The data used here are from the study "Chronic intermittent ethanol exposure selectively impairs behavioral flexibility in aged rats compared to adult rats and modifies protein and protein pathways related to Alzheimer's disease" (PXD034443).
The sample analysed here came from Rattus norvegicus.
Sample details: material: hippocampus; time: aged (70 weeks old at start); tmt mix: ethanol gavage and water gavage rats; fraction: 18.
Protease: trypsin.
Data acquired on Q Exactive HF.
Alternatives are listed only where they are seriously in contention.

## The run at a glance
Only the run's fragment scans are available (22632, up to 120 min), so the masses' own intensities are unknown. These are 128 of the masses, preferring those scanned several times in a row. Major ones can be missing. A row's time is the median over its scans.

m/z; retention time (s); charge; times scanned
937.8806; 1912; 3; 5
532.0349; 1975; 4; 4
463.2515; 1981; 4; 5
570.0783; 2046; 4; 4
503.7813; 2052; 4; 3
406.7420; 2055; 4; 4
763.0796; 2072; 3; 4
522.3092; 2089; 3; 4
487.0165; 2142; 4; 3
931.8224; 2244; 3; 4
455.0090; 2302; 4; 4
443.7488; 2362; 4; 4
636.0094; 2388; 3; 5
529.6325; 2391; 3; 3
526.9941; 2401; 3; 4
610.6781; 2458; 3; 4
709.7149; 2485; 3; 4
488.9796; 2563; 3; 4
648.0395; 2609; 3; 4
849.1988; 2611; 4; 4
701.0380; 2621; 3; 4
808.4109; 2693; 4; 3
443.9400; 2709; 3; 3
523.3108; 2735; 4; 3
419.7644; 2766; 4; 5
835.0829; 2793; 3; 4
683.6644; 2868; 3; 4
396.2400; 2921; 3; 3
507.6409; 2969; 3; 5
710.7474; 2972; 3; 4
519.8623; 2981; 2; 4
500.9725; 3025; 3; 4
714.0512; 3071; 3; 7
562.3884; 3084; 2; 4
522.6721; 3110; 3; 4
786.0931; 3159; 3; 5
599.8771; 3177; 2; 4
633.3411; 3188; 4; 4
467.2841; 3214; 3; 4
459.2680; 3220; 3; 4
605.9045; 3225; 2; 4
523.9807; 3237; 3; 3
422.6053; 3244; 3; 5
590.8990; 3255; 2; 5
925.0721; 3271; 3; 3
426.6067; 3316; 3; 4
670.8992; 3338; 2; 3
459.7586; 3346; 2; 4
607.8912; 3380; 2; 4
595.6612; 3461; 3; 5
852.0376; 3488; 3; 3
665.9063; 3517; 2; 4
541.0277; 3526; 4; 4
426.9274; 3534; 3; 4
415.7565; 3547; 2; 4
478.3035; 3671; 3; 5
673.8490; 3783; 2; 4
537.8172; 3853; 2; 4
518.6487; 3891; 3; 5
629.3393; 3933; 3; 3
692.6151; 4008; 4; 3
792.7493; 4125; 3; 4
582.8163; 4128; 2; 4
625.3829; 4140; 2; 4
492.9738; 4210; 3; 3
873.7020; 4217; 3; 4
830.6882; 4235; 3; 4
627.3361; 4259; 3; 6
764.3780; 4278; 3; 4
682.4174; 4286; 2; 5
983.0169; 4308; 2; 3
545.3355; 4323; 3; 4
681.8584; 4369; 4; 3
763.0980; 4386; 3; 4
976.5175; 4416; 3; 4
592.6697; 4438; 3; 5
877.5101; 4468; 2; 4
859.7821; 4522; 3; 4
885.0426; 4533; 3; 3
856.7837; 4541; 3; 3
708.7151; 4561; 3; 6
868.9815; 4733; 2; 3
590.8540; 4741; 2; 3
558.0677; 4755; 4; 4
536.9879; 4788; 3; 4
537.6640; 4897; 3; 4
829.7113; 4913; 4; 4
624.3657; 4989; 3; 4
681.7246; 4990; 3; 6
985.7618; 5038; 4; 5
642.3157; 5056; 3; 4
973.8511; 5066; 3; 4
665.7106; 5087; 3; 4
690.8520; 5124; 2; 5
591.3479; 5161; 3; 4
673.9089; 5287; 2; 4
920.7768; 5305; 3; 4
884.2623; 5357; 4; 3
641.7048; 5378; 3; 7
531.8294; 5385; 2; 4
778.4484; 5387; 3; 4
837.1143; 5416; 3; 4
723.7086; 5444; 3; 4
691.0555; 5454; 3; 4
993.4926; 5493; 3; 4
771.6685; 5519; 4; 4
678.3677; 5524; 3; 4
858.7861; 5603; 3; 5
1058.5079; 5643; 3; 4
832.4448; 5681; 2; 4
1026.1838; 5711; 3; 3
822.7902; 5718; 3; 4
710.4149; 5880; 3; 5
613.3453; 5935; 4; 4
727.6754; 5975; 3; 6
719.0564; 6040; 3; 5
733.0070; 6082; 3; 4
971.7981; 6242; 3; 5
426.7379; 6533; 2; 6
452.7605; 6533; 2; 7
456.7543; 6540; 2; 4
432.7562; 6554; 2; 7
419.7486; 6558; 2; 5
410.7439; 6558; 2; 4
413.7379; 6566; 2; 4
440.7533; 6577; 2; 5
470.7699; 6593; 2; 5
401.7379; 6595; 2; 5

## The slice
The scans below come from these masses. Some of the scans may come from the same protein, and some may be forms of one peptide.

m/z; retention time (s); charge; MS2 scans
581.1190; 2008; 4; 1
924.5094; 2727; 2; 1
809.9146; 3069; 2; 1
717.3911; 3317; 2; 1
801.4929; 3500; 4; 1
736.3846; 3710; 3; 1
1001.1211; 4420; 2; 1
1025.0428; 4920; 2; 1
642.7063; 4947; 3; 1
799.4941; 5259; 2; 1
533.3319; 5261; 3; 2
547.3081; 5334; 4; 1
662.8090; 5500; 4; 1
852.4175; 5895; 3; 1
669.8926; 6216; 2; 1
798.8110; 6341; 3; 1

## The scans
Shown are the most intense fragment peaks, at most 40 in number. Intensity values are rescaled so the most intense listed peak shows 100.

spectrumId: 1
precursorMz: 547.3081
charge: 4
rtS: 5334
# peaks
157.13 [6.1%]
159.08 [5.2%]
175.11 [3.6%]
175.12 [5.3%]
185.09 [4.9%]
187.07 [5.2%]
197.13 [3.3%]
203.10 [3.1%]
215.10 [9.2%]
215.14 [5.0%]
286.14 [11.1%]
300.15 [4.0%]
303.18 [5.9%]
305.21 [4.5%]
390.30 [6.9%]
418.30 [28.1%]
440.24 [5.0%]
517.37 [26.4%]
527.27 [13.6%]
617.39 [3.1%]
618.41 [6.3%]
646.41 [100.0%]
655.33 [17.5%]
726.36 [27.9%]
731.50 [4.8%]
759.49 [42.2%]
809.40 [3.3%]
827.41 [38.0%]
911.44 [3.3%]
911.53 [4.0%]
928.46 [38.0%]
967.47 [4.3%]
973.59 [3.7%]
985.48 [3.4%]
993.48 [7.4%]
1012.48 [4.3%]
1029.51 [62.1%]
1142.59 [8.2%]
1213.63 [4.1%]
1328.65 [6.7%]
Peptide matches:
1) [+304.2071]-IVEIVDAITTTAQSHQR (0.99)
Source protein: ATP-dependent 6-phosphofructokinase, muscle type (Pfkm, P47858)
Peaks accounted for:
| m/z | ion |
|---|---|
| 159.08 | int. DA-CO |
| 175.11 | int. TT-CO |
| 175.12 | y1 |
| 185.09 | int. TT-H2O |
| 187.07 | int. DA |
| 197.13 | int. IT-H2O |
| 203.10 | int. TT |
| 215.10 | int. VD |
| 215.14 | int. IT |
| 286.14 | int. VDA |
| 300.15 | int. DAI |
| 303.18 | y2 |
| 305.21 | whole tag |
| 390.30 | a1 |
| 418.30 | b1 |
| 440.24 | y3 |
| 517.37 | b2 |
| 527.27 | y4 |
| 618.41 | a3 |
| 646.41 | b3 |
| 655.33 | y5 |
| 726.36 | y6 |
| 731.50 | a4 |
| 759.49 | b4 |
| 809.40 | y7-H2O |
| 827.41 | y7 |
| 911.44 | y8-NH3 |
| 928.46 | y8 |
| 973.59 | b6 |
| 1012.48 | y9-NH3 |
| 1029.51 | y9 |
| 1142.59 | y10 |
| 1213.63 | y11 |
| 1328.65 | y12 |

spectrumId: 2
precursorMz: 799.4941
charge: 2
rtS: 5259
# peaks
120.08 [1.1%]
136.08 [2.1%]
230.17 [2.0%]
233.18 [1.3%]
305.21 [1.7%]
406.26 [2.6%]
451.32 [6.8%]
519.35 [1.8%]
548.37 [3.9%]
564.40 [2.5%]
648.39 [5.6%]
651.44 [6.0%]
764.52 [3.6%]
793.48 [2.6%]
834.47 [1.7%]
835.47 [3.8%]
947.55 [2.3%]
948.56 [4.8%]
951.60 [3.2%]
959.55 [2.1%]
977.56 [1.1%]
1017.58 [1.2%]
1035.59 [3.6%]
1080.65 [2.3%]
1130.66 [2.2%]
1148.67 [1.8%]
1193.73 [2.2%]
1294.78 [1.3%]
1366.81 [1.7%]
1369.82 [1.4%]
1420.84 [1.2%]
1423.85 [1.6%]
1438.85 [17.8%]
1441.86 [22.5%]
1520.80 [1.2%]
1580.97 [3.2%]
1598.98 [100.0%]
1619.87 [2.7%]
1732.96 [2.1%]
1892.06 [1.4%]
Peptide matches:
1) [+304.2071]-TLEWLSLK[+304.2071] (0.90)
Source protein: Phosphatidylserine synthase 2 (Ptdss2, B2GV22)
Peaks accounted for:
| m/z | ion |
|---|---|
| 305.21 | whole tag |
| 406.26 | b1 |
| 451.32 | y1 |
| 519.35 | b2 |
| 564.40 | y2 |
| 648.39 | b3 |
| 651.44 | y3 |
| 764.52 | y4 |
| 834.47 | b4 |
| 947.55 | b5 |

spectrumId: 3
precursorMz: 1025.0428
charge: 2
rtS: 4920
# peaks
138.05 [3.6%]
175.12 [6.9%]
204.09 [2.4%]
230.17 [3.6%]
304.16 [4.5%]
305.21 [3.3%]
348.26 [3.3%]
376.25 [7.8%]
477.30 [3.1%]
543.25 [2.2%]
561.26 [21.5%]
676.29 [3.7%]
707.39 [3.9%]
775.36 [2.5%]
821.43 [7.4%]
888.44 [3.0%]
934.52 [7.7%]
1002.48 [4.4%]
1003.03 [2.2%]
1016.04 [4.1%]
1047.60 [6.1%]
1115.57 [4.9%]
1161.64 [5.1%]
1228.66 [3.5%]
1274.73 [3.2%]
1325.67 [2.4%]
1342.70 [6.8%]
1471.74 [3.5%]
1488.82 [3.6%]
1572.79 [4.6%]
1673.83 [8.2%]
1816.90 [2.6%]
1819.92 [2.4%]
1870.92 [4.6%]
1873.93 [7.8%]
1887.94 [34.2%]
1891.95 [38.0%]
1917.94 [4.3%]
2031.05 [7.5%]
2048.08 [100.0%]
Peptide matches:
1) [+304.2071]-ATTENLLNLVDQEER (0.99)
Source protein: TGF-beta activated kinase 1 (MAP3K7) binding protein 3 (Tab3, A0A8I6ABN5)
Peaks accounted for:
| m/z | ion |
|---|---|
| 175.12 | y1 |
| 304.16 | y2 |
| 305.21 | whole tag |
| 348.26 | a1 |
| 376.25 | b1 |
| 477.30 | b2 |
| 543.25 | y4-H2O |
| 561.26 | y4 |
| 676.29 | y5 |
| 707.39 | b4 |
| 775.36 | y6 |
| 821.43 | b5 |
| 888.44 | y7 |
| 934.52 | b6 |
| 1002.48 | y8 |
| 1016.04 | parent-H2O++ |
| 1047.60 | b7 |
| 1115.57 | y9 |
| 1161.64 | b8 |
| 1228.66 | y10 |
| 1274.73 | b9 |
| 1325.67 | y11-NH3 |
| 1342.70 | y11 |
| 1471.74 | y12 |
| 1488.82 | b11 |
| 1572.79 | y13 |
| 1673.83 | y14 |

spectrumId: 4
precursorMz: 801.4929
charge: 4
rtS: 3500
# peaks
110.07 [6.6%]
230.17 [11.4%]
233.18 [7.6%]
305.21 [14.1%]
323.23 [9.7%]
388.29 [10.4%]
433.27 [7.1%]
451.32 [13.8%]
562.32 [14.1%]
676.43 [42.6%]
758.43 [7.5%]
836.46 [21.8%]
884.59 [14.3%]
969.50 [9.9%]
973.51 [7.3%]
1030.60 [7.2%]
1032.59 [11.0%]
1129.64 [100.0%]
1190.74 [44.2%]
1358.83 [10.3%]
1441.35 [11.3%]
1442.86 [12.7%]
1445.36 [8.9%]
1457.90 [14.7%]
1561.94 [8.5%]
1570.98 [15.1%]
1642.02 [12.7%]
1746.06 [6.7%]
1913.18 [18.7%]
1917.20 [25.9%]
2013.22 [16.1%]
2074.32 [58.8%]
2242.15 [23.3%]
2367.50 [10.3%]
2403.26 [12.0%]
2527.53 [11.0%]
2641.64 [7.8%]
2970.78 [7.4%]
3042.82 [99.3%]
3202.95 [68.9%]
Peptide matches:
1) [+304.2071]-QEPVK[+304.2071]PAVLAK[+304.2071]PPVC[+57.0215]PGAK[+304.2071] (0.99)
Source protein: Protein FAM110B (Fam110b, Q5BJX5)
Peaks accounted for:
| m/z | ion |
|---|---|
| 305.21 | whole tag |
| 433.27 | b1 |
| 451.32 | y1 |
| 562.32 | b2 |
| 676.43 | y4 |
| 758.43 | b4 |
| 836.46 | y5 |
| 884.59 | int. PAVLAK[+304.2071] |
| 1032.59 | y7 |
| 1129.64 | y8 |
| 1190.74 | b5 |
| 1358.83 | b7 |
| 1457.90 | b8 |
| 1561.94 | y9 |
| 1570.98 | b9 |
| 1642.02 | b10 |
| 1746.06 | y11 |
| 2013.22 | y14 |
| 2074.32 | b11 |
| 2367.50 | b14 |
| 2527.53 | b15 |
| 2641.64 | y17 |
| 3202.95 | parent |

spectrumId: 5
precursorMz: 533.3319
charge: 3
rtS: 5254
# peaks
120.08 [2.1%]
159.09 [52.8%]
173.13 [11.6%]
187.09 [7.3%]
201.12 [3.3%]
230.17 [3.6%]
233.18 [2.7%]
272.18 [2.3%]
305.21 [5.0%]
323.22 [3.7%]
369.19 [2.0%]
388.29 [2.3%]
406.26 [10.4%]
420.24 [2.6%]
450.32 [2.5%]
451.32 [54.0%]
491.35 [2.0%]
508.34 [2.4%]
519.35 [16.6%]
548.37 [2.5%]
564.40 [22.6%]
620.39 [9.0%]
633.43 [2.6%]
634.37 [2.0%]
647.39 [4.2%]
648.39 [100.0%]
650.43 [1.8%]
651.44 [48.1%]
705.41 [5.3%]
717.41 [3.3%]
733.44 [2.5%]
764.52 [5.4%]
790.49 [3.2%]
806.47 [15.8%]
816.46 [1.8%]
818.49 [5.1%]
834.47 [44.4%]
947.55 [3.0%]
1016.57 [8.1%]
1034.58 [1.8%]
The same neutral mass as scan 2, at another charge and at about the same time. Recurring here: scan 2's b2, b3, b4, b5, y1, y2, y3 and y4.
Peptide matches:
1) [+304.2071]-TLEWLSLK[+304.2071] (0.99)
Source protein: Phosphatidylserine synthase 2 (Ptdss2, B2GV22)
Peaks accounted for:
| m/z | ion |
|---|---|
| 159.09 | imm(W) |
| 173.13 | int. LS-CO |
| 201.12 | int. LS |
| 305.21 | whole tag |
| 406.26 | b1 |
| 451.32 | y1 |
| 491.35 | a2 |
| 519.35 | b2 |
| 564.40 | y2 |
| 620.39 | a3 |
| 633.43 | y3-H2O |
| 648.39 | b3 |
| 651.44 | y3 |
| 764.52 | y4 |
| 806.47 | a4 |
| 816.46 | b4-H2O |
| 834.47 | b4 |
| 947.55 | b5 |
| 1016.57 | b6-H2O |
| 1034.58 | b6 |

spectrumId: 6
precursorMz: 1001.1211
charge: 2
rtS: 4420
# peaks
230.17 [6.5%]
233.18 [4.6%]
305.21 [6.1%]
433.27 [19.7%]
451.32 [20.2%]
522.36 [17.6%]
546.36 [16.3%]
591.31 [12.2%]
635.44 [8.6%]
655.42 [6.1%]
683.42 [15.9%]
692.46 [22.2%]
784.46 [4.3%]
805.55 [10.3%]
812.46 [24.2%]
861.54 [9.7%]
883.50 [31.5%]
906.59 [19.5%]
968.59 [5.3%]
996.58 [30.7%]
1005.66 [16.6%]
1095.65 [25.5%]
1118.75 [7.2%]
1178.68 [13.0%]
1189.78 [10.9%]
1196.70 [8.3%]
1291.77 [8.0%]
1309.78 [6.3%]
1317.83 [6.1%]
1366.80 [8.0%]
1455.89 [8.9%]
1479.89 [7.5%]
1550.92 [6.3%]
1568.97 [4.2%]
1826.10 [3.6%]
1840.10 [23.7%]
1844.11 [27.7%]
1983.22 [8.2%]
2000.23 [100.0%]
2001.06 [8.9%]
Peptide matches:
1) [+304.2071]-QLHEAIVTLGLAK[+304.2071] (0.99)
Source protein: Leucine-rich PPR motif-containing protein, mitochondrial (Lrpprc, Q5SGE0)
Peaks accounted for:
| m/z | ion |
|---|---|
| 305.21 | whole tag |
| 433.27 | b1 |
| 451.32 | y1 |
| 522.36 | y2 |
| 546.36 | b2 |
| 635.44 | y3 |
| 655.42 | a3 |
| 683.42 | b3 |
| 692.46 | y4 |
| 784.46 | a4 |
| 805.55 | y5 |
| 812.46 | b4 |
| 883.50 | b5 |
| 906.59 | y6 |
| 968.59 | a6 |
| 996.58 | b6 |
| 1005.66 | y7 |
| 1095.65 | b7 |
| 1118.75 | y8 |
| 1178.68 | b8-H2O |
| 1189.78 | y9 |
| 1196.70 | b8 |
| 1291.77 | b9-H2O |
| 1309.78 | b9 |
| 1366.80 | b10 |
| 1455.89 | y11 |
| 1479.89 | b11 |
| 1550.92 | b12 |
| 1568.97 | y12 |

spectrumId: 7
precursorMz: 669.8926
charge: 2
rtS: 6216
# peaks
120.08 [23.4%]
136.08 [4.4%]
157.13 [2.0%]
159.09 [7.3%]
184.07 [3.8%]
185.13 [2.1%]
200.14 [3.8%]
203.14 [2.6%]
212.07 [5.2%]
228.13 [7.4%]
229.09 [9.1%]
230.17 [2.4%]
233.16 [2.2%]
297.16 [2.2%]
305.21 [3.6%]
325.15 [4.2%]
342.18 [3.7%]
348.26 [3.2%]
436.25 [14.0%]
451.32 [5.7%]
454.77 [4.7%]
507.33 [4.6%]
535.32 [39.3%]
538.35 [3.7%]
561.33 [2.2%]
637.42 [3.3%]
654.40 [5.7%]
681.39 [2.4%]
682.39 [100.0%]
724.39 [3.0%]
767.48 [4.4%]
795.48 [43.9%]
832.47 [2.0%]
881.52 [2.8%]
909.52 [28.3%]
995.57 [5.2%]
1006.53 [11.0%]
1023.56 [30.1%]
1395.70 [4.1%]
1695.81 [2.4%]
Peptide matches:
1) [+304.2071]-MVFINNIAL (0.99)
Source protein: Leucine-rich PPR motif-containing protein, mitochondrial (Lrpprc, Q5SGE0)
Peaks accounted for:
| m/z | ion |
|---|---|
| 120.08 | imm(F) |
| 185.13 | y2-H2O |
| 200.14 | int. IN-CO |
| 203.14 | y2 |
| 228.13 | int. IN |
| 229.09 | int. NN |
| 305.21 | whole tag |
| 342.18 | int. INN |
| 436.25 | b1 |
| 507.33 | a2 |
| 535.32 | b2 |
| 654.40 | a3 |
| 682.39 | b3 |
| 767.48 | a4 |
| 795.48 | b4 |
| 881.52 | a5 |
| 909.52 | b5 |
| 995.57 | a6 |
| 1006.53 | b6-NH3 |
| 1023.56 | b6 |

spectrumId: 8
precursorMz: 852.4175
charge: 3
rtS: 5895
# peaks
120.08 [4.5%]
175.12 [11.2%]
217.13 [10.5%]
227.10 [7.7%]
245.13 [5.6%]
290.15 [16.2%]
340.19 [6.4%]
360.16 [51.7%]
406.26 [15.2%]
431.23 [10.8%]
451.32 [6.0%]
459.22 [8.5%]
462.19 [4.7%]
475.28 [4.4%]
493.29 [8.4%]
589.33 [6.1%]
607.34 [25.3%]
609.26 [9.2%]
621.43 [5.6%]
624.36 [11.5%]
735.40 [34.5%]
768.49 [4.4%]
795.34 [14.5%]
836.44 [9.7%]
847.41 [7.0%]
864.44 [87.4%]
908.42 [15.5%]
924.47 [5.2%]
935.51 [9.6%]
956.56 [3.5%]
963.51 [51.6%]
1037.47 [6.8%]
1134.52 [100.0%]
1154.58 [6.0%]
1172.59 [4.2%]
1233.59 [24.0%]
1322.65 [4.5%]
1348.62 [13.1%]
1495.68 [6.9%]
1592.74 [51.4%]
Peptide matches:
1) [+304.2071]-TSNQEVPFDVPELWFGDDR (0.99)
Source protein: Leucine-rich PPR motif-containing protein, mitochondrial (Lrpprc, Q5SGE0)
Peaks accounted for:
| m/z | ion |
|---|---|
| 120.08 | imm(F) |
| 175.12 | y1 |
| 217.13 | int. PF-CO |
| 227.10 | int. PE |
| 245.13 | int. PF |
| 290.15 | y2 |
| 340.19 | int. PEL |
| 360.16 | int. PFD |
| 406.26 | b1 |
| 459.22 | int. VPFD |
| 462.19 | y4 |
| 475.28 | b2-H2O |
| 493.29 | b2 |
| 589.33 | b3-H2O |
| 607.34 | b3 |
| 609.26 | y5 |
| 735.40 | b4 |
| 795.34 | y6 |
| 836.44 | a5 |
| 847.41 | b5-NH3 |
| 864.44 | b5 |
| 908.42 | y7 |
| 935.51 | a6 |
| 963.51 | b6 |
| 1037.47 | y8 |
| 1134.52 | y9 |
| 1233.59 | y10 |
| 1322.65 | b9 |
| 1348.62 | y11 |
| 1495.68 | y12 |
| 1592.74 | y13 |

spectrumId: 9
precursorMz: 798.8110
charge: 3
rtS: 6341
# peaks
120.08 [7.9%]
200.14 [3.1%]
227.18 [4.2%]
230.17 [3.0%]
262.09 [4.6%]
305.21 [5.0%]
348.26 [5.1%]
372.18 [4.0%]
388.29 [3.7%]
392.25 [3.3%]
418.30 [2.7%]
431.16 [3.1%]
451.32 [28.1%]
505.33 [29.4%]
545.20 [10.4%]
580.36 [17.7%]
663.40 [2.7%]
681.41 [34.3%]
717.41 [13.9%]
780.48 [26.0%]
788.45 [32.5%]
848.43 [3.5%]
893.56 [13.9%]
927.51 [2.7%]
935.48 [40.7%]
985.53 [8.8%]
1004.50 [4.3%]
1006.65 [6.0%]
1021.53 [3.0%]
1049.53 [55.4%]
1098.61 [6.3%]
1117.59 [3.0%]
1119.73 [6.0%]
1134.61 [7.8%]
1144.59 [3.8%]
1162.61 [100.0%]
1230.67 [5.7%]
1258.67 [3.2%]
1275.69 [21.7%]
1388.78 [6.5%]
Peptide matches:
1) [+304.2071]-SIPDAM[+15.9949]NLILLLVTEK[+304.2071] (0.99)
Source protein: Leucine-rich PPR motif-containing protein, mitochondrial (Lrpprc, Q5SGE0)
Peaks accounted for:
| m/z | ion |
|---|---|
| 227.18 | int. LI |
| 262.09 | int. M[+15.9949]N |
| 305.21 | whole tag |
| 392.25 | b1 |
| 431.16 | int. PDAM[+15.9949] |
| 451.32 | y1 |
| 505.33 | b2 |
| 545.20 | int. PDAM[+15.9949]N |
| 580.36 | y2 |
| 663.40 | y3-H2O |
| 681.41 | y3 |
| 717.41 | b4 |
| 780.48 | y4 |
| 788.45 | b5 |
| 893.56 | y5 |
| 935.48 | b6 |
| 985.53 | b7-CH4SO |
| 1006.65 | y6 |
| 1021.53 | a7 |
| 1049.53 | b7 |
| 1098.61 | b8-CH4SO |
| 1119.73 | y7 |
| 1134.61 | a8 |
| 1144.59 | b8-H2O |
| 1162.61 | b8 |
| 1258.67 | b9-NH3 |
| 1275.69 | b9 |
| 1388.78 | b10 |

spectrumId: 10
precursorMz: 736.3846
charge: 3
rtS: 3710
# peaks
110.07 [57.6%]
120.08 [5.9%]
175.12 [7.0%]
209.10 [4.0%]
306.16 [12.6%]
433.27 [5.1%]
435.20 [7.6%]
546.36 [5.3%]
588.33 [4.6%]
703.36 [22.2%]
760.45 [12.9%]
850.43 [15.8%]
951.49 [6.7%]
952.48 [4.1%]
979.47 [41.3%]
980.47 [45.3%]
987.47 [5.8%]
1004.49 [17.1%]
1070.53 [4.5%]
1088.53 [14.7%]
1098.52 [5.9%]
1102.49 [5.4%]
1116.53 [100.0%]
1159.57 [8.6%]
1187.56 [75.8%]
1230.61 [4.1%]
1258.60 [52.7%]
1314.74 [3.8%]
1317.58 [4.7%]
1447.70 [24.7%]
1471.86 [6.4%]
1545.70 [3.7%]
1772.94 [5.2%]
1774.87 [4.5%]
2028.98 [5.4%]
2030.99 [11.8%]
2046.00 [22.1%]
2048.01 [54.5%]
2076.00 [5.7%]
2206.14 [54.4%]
Peptide matches:
1) [+304.2071]-QLVDISQDNALRDEMR (0.90)
Source protein: SH3 domain-binding glutamic acid-rich-like protein 3 (Sh3bgrl3, B2RZ27)
Peaks accounted for:
| m/z | ion |
|---|---|
| 175.12 | y1 |
| 306.16 | y2 |
| 433.27 | b1 |
| 435.20 | y3 |
| 546.36 | b2 |
| 760.45 | b4 |
| 987.47 | y8-NH3 |
| 1004.49 | y8 |
| 1102.49 | y9-NH3 |
| 1317.58 | y11-NH3 |
| 1447.70 | y12 |
| 1545.70 | y13-NH3 |
| 1772.94 | b13 |
| 1774.87 | y15 |

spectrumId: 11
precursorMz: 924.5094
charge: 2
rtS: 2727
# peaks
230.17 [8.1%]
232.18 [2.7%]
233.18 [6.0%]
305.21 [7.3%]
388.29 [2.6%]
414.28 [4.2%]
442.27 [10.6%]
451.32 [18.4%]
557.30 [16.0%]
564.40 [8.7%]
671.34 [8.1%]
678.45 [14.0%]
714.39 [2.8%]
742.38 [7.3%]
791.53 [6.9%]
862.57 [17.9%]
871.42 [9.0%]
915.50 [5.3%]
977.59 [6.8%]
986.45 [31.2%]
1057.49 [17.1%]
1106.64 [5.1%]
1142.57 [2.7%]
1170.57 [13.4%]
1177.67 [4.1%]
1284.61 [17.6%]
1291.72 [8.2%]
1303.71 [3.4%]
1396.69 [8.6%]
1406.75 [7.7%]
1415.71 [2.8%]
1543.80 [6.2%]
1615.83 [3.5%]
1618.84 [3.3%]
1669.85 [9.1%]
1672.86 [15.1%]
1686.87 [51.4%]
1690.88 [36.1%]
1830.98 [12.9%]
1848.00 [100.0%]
Peptide matches:
1) [+304.2071]-HDNAEDALNLK[+304.2071] (0.99)
Source protein: Leucine-rich PPR motif-containing protein, mitochondrial (Lrpprc, Q5SGE0)
Peaks accounted for:
| m/z | ion |
|---|---|
| 305.21 | whole tag |
| 414.28 | a1 |
| 442.27 | b1 |
| 451.32 | y1 |
| 557.30 | b2 |
| 564.40 | y2 |
| 671.34 | b3 |
| 678.45 | y3 |
| 714.39 | a4 |
| 742.38 | b4 |
| 791.53 | y4 |
| 862.57 | y5 |
| 871.42 | b5 |
| 915.50 | parent-H2O++ |
| 977.59 | y6 |
| 986.45 | b6 |
| 1057.49 | b7 |
| 1106.64 | y7 |
| 1142.57 | a8 |
| 1170.57 | b8 |
| 1177.67 | y8 |
| 1284.61 | b9 |
| 1291.72 | y9 |
| 1406.75 | y10 |
| 1848.00 | parent |

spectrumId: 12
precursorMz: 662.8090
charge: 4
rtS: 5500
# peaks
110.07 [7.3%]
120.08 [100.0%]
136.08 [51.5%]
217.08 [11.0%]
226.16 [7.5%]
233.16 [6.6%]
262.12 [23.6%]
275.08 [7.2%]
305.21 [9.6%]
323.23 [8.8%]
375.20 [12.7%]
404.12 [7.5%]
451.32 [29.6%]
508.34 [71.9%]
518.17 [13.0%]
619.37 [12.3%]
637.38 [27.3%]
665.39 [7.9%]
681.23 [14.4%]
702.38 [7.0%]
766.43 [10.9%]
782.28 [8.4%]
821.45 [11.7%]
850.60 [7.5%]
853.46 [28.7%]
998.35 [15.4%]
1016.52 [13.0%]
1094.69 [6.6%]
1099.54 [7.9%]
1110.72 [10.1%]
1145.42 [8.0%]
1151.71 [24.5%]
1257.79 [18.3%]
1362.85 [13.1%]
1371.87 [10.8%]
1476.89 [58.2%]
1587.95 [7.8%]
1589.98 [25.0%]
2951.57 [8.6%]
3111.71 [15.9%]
Peptide matches:
1) C[+57.0215]NENYTTDFIFNLYSEEGK[+304.2071] (0.99)
Source protein: ATP-dependent 6-phosphofructokinase, muscle type (Pfkm, P47858)
Peaks accounted for:
| m/z | ion |
|---|---|
| 120.08 | imm(F) |
| 136.08 | imm(Y) |
| 217.08 | int. TD |
| 226.16 | y1++ |
| 262.12 | int. FN |
| 275.08 | b2 |
| 305.21 | whole tag |
| 375.20 | y4-NH3++ |
| 404.12 | b3 |
| 451.32 | y1 |
| 508.34 | y2 |
| 518.17 | b4 |
| 619.37 | y3-H2O |
| 637.38 | y3 |
| 681.23 | b5 |
| 766.43 | y4 |
| 782.28 | b6 |
| 853.46 | y5 |
| 998.35 | b8 |
| 1016.52 | y6 |
| 1145.42 | b9 |

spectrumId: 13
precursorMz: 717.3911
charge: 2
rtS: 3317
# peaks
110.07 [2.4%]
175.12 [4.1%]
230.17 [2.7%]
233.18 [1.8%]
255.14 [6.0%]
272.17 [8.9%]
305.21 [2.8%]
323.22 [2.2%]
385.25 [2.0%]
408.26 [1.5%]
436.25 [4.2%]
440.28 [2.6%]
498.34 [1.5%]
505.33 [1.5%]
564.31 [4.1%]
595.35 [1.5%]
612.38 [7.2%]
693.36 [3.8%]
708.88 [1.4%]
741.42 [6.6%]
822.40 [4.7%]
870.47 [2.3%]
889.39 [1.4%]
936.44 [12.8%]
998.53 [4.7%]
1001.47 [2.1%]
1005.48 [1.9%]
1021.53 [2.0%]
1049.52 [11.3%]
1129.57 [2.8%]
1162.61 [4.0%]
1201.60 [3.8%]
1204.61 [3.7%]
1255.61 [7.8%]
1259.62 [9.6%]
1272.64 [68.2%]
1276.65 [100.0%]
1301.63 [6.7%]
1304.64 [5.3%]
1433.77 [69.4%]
Peptide matches:
1) [+304.2071]-MQEENLIPR (0.99)
Source protein: Leucine-rich PPR motif-containing protein, mitochondrial (Lrpprc, Q5SGE0)
Peaks accounted for:
| m/z | ion |
|---|---|
| 175.12 | y1 |
| 255.14 | y2-NH3 |
| 272.17 | y2 |
| 305.21 | whole tag |
| 385.25 | y3 |
| 408.26 | a1 |
| 436.25 | b1 |
| 498.34 | y4 |
| 564.31 | b2 |
| 595.35 | y5-NH3 |
| 612.38 | y5 |
| 693.36 | b3 |
| 708.88 | parent-NH3++ |
| 741.42 | y6 |
| 822.40 | b4 |
| 870.47 | y7 |
| 936.44 | b5 |
| 998.53 | y8 |
| 1021.53 | a6 |
| 1049.52 | b6 |
| 1162.61 | b7 |
| 1433.77 | parent |

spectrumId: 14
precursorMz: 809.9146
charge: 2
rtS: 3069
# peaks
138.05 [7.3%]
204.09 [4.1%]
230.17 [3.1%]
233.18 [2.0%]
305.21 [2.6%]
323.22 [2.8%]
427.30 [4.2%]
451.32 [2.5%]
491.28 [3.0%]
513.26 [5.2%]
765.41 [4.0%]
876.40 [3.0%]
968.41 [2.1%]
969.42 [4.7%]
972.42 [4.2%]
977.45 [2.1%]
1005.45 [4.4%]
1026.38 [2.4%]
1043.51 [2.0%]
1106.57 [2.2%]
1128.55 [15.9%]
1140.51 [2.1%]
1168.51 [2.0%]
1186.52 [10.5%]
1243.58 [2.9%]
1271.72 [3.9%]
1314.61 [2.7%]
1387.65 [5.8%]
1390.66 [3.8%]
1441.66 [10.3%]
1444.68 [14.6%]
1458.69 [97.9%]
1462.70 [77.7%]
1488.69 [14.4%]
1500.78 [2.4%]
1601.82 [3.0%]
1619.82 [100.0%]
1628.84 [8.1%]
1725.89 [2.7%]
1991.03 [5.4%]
Peptide matches:
1) [+304.2071]-ADFSEEYK[+304.2071] and a sodium ion in place of a proton (+21.982 Da), position not fixed by the fragments (0.40)
Source protein: 2',3'-cyclic-nucleotide 3'-phosphodiesterase (Cnp, P13233), if the peptide is right
Peaks accounted for:
| m/z | ion |
|---|---|
| 305.21 | whole tag |
| 451.32 | y1 |
| 491.28 | b2 |
| 876.40 | b5 |
| 977.45 | a6 |
| 1005.45 | b6 |
| 1128.55 | y6 |
| 1140.51 | a7 |
| 1168.51 | b7 |
| 1243.58 | y7 |

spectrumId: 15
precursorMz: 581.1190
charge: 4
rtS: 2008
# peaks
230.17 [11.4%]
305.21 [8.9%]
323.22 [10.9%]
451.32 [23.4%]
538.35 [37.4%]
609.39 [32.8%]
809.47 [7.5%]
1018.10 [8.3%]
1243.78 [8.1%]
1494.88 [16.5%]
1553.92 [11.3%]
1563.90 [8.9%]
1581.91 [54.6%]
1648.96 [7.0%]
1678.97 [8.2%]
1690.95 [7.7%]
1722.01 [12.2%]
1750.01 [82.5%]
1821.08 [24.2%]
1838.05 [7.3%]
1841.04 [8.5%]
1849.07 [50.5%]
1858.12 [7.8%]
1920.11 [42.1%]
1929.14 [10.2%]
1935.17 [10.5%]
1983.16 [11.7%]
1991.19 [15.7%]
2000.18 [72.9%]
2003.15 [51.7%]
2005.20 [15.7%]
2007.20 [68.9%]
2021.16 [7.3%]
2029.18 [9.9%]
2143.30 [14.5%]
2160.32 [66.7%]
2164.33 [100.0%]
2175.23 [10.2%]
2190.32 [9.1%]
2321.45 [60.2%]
Peptide matches:
1) [+304.2071]-LK[+304.2071]K[+304.2071]TETQEK[+304.2071] (0.90)
Source protein: Thymosin beta-4 (Tmsb4x, P62329) (or a close relative)
Peaks accounted for:
| m/z | ion |
|---|---|
| 305.21 | whole tag |
| 451.32 | y1 |
| 809.47 | y4 |
| 2321.45 | parent |

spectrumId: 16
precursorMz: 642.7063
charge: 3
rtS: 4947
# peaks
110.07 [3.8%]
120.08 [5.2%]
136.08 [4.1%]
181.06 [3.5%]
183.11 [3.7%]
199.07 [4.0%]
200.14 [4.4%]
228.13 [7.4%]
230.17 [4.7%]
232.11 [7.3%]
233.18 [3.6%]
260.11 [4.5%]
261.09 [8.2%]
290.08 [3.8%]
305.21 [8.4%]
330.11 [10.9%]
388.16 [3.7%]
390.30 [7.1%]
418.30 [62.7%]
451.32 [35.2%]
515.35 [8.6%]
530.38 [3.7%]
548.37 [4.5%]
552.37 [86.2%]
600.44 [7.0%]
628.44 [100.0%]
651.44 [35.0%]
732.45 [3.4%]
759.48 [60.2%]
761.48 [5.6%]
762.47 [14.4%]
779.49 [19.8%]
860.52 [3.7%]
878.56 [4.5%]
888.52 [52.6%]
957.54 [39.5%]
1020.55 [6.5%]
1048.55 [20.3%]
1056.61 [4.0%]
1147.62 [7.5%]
Peptide matches:
1) [+304.2071]-LPLMEC[+57.0215]VQVTK[+304.2071] (0.99)
Source protein: ATP-dependent 6-phosphofructokinase, muscle type (Pfkm, P47858) (or a close relative)
Peaks accounted for:
| m/z | ion |
|---|---|
| 200.14 | int. VQ-CO |
| 228.13 | int. VQ |
| 232.11 | int. C[+57.0215]V-CO |
| 260.11 | int. C[+57.0215]V |
| 261.09 | int. ME |
| 290.08 | int. EC[+57.0215] |
| 305.21 | whole tag |
| 388.16 | int. C[+57.0215]VQ |
| 390.30 | a1 |
| 418.30 | b1 |
| 451.32 | y1 |
| 515.35 | b2 |
| 552.37 | y2 |
| 600.44 | a3 |
| 628.44 | b3 |
| 651.44 | y3 |
| 759.48 | b4 |
| 761.48 | y4-H2O |
| 762.47 | y4-NH3 |
| 779.49 | y4 |
| 860.52 | a5 |
| 878.56 | y5 |
| 888.52 | b5 |
| 1020.55 | a6 |
| 1048.55 | b6 |
| 1147.62 | b7 |

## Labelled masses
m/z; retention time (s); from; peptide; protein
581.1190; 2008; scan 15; [+304.2071]-LK[+304.2071]K[+304.2071]TETQEK[+304.2071]; Tmsb4x (or a close relative)
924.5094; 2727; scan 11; [+304.2071]-HDNAEDALNLK[+304.2071]; Lrpprc
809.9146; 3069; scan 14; [+304.2071]-ADFSEEYK[+304.2071] + a sodium ion in place of a proton (+21.982 Da) (site open) (only a guess); Cnp, if the peptide is right
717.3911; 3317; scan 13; [+304.2071]-MQEENLIPR; Lrpprc
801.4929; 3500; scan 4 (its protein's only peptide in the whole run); [+304.2071]-QEPVK[+304.2071]PAVLAK[+304.2071]PPVC[+57.0215]PGAK[+304.2071]; Fam110b (rests on one peptide)
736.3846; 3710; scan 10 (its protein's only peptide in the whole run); [+304.2071]-QLVDISQDNALRDEMR; Sh3bgrl3 (rests on one peptide)
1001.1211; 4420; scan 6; [+304.2071]-QLHEAIVTLGLAK[+304.2071]; Lrpprc
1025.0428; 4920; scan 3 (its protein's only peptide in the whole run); [+304.2071]-ATTENLLNLVDQEER; Tab3 (rests on one peptide)
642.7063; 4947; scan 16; [+304.2071]-LPLMEC[+57.0215]VQVTK[+304.2071]; Pfkm (or a close relative)
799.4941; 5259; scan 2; [+304.2071]-TLEWLSLK[+304.2071]; Ptdss2
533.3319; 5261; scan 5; [+304.2071]-TLEWLSLK[+304.2071]; Ptdss2
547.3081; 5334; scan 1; [+304.2071]-IVEIVDAITTTAQSHQR; Pfkm
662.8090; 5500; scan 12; C[+57.0215]NENYTTDFIFNLYSEEGK[+304.2071]; Pfkm
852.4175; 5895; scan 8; [+304.2071]-TSNQEVPFDVPELWFGDDR; Lrpprc
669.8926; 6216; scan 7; [+304.2071]-MVFINNIAL; Lrpprc
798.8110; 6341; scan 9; [+304.2071]-SIPDAM[+15.9949]NLILLLVTEK[+304.2071]; Lrpprc

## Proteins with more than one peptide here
- Scans 1, 12 and 16: 3 peptides of ATP-dependent 6-phosphofructokinase, muscle type (Pfkm, P47858). These scans cover residues 185-201, 346-356 and 631-649 of its 780 residues. 1 of the peptides could also come from a close relative.
- Scans 6, 7, 8, 9, 11 and 13: 6 peptides of Leucine-rich PPR motif-containing protein, mitochondrial (Lrpprc, Q5SGE0). These scans cover residues 333-348, 723-733, 806-818, 980-988, 1001-1019 and 1175-1183 of its 1392 residues.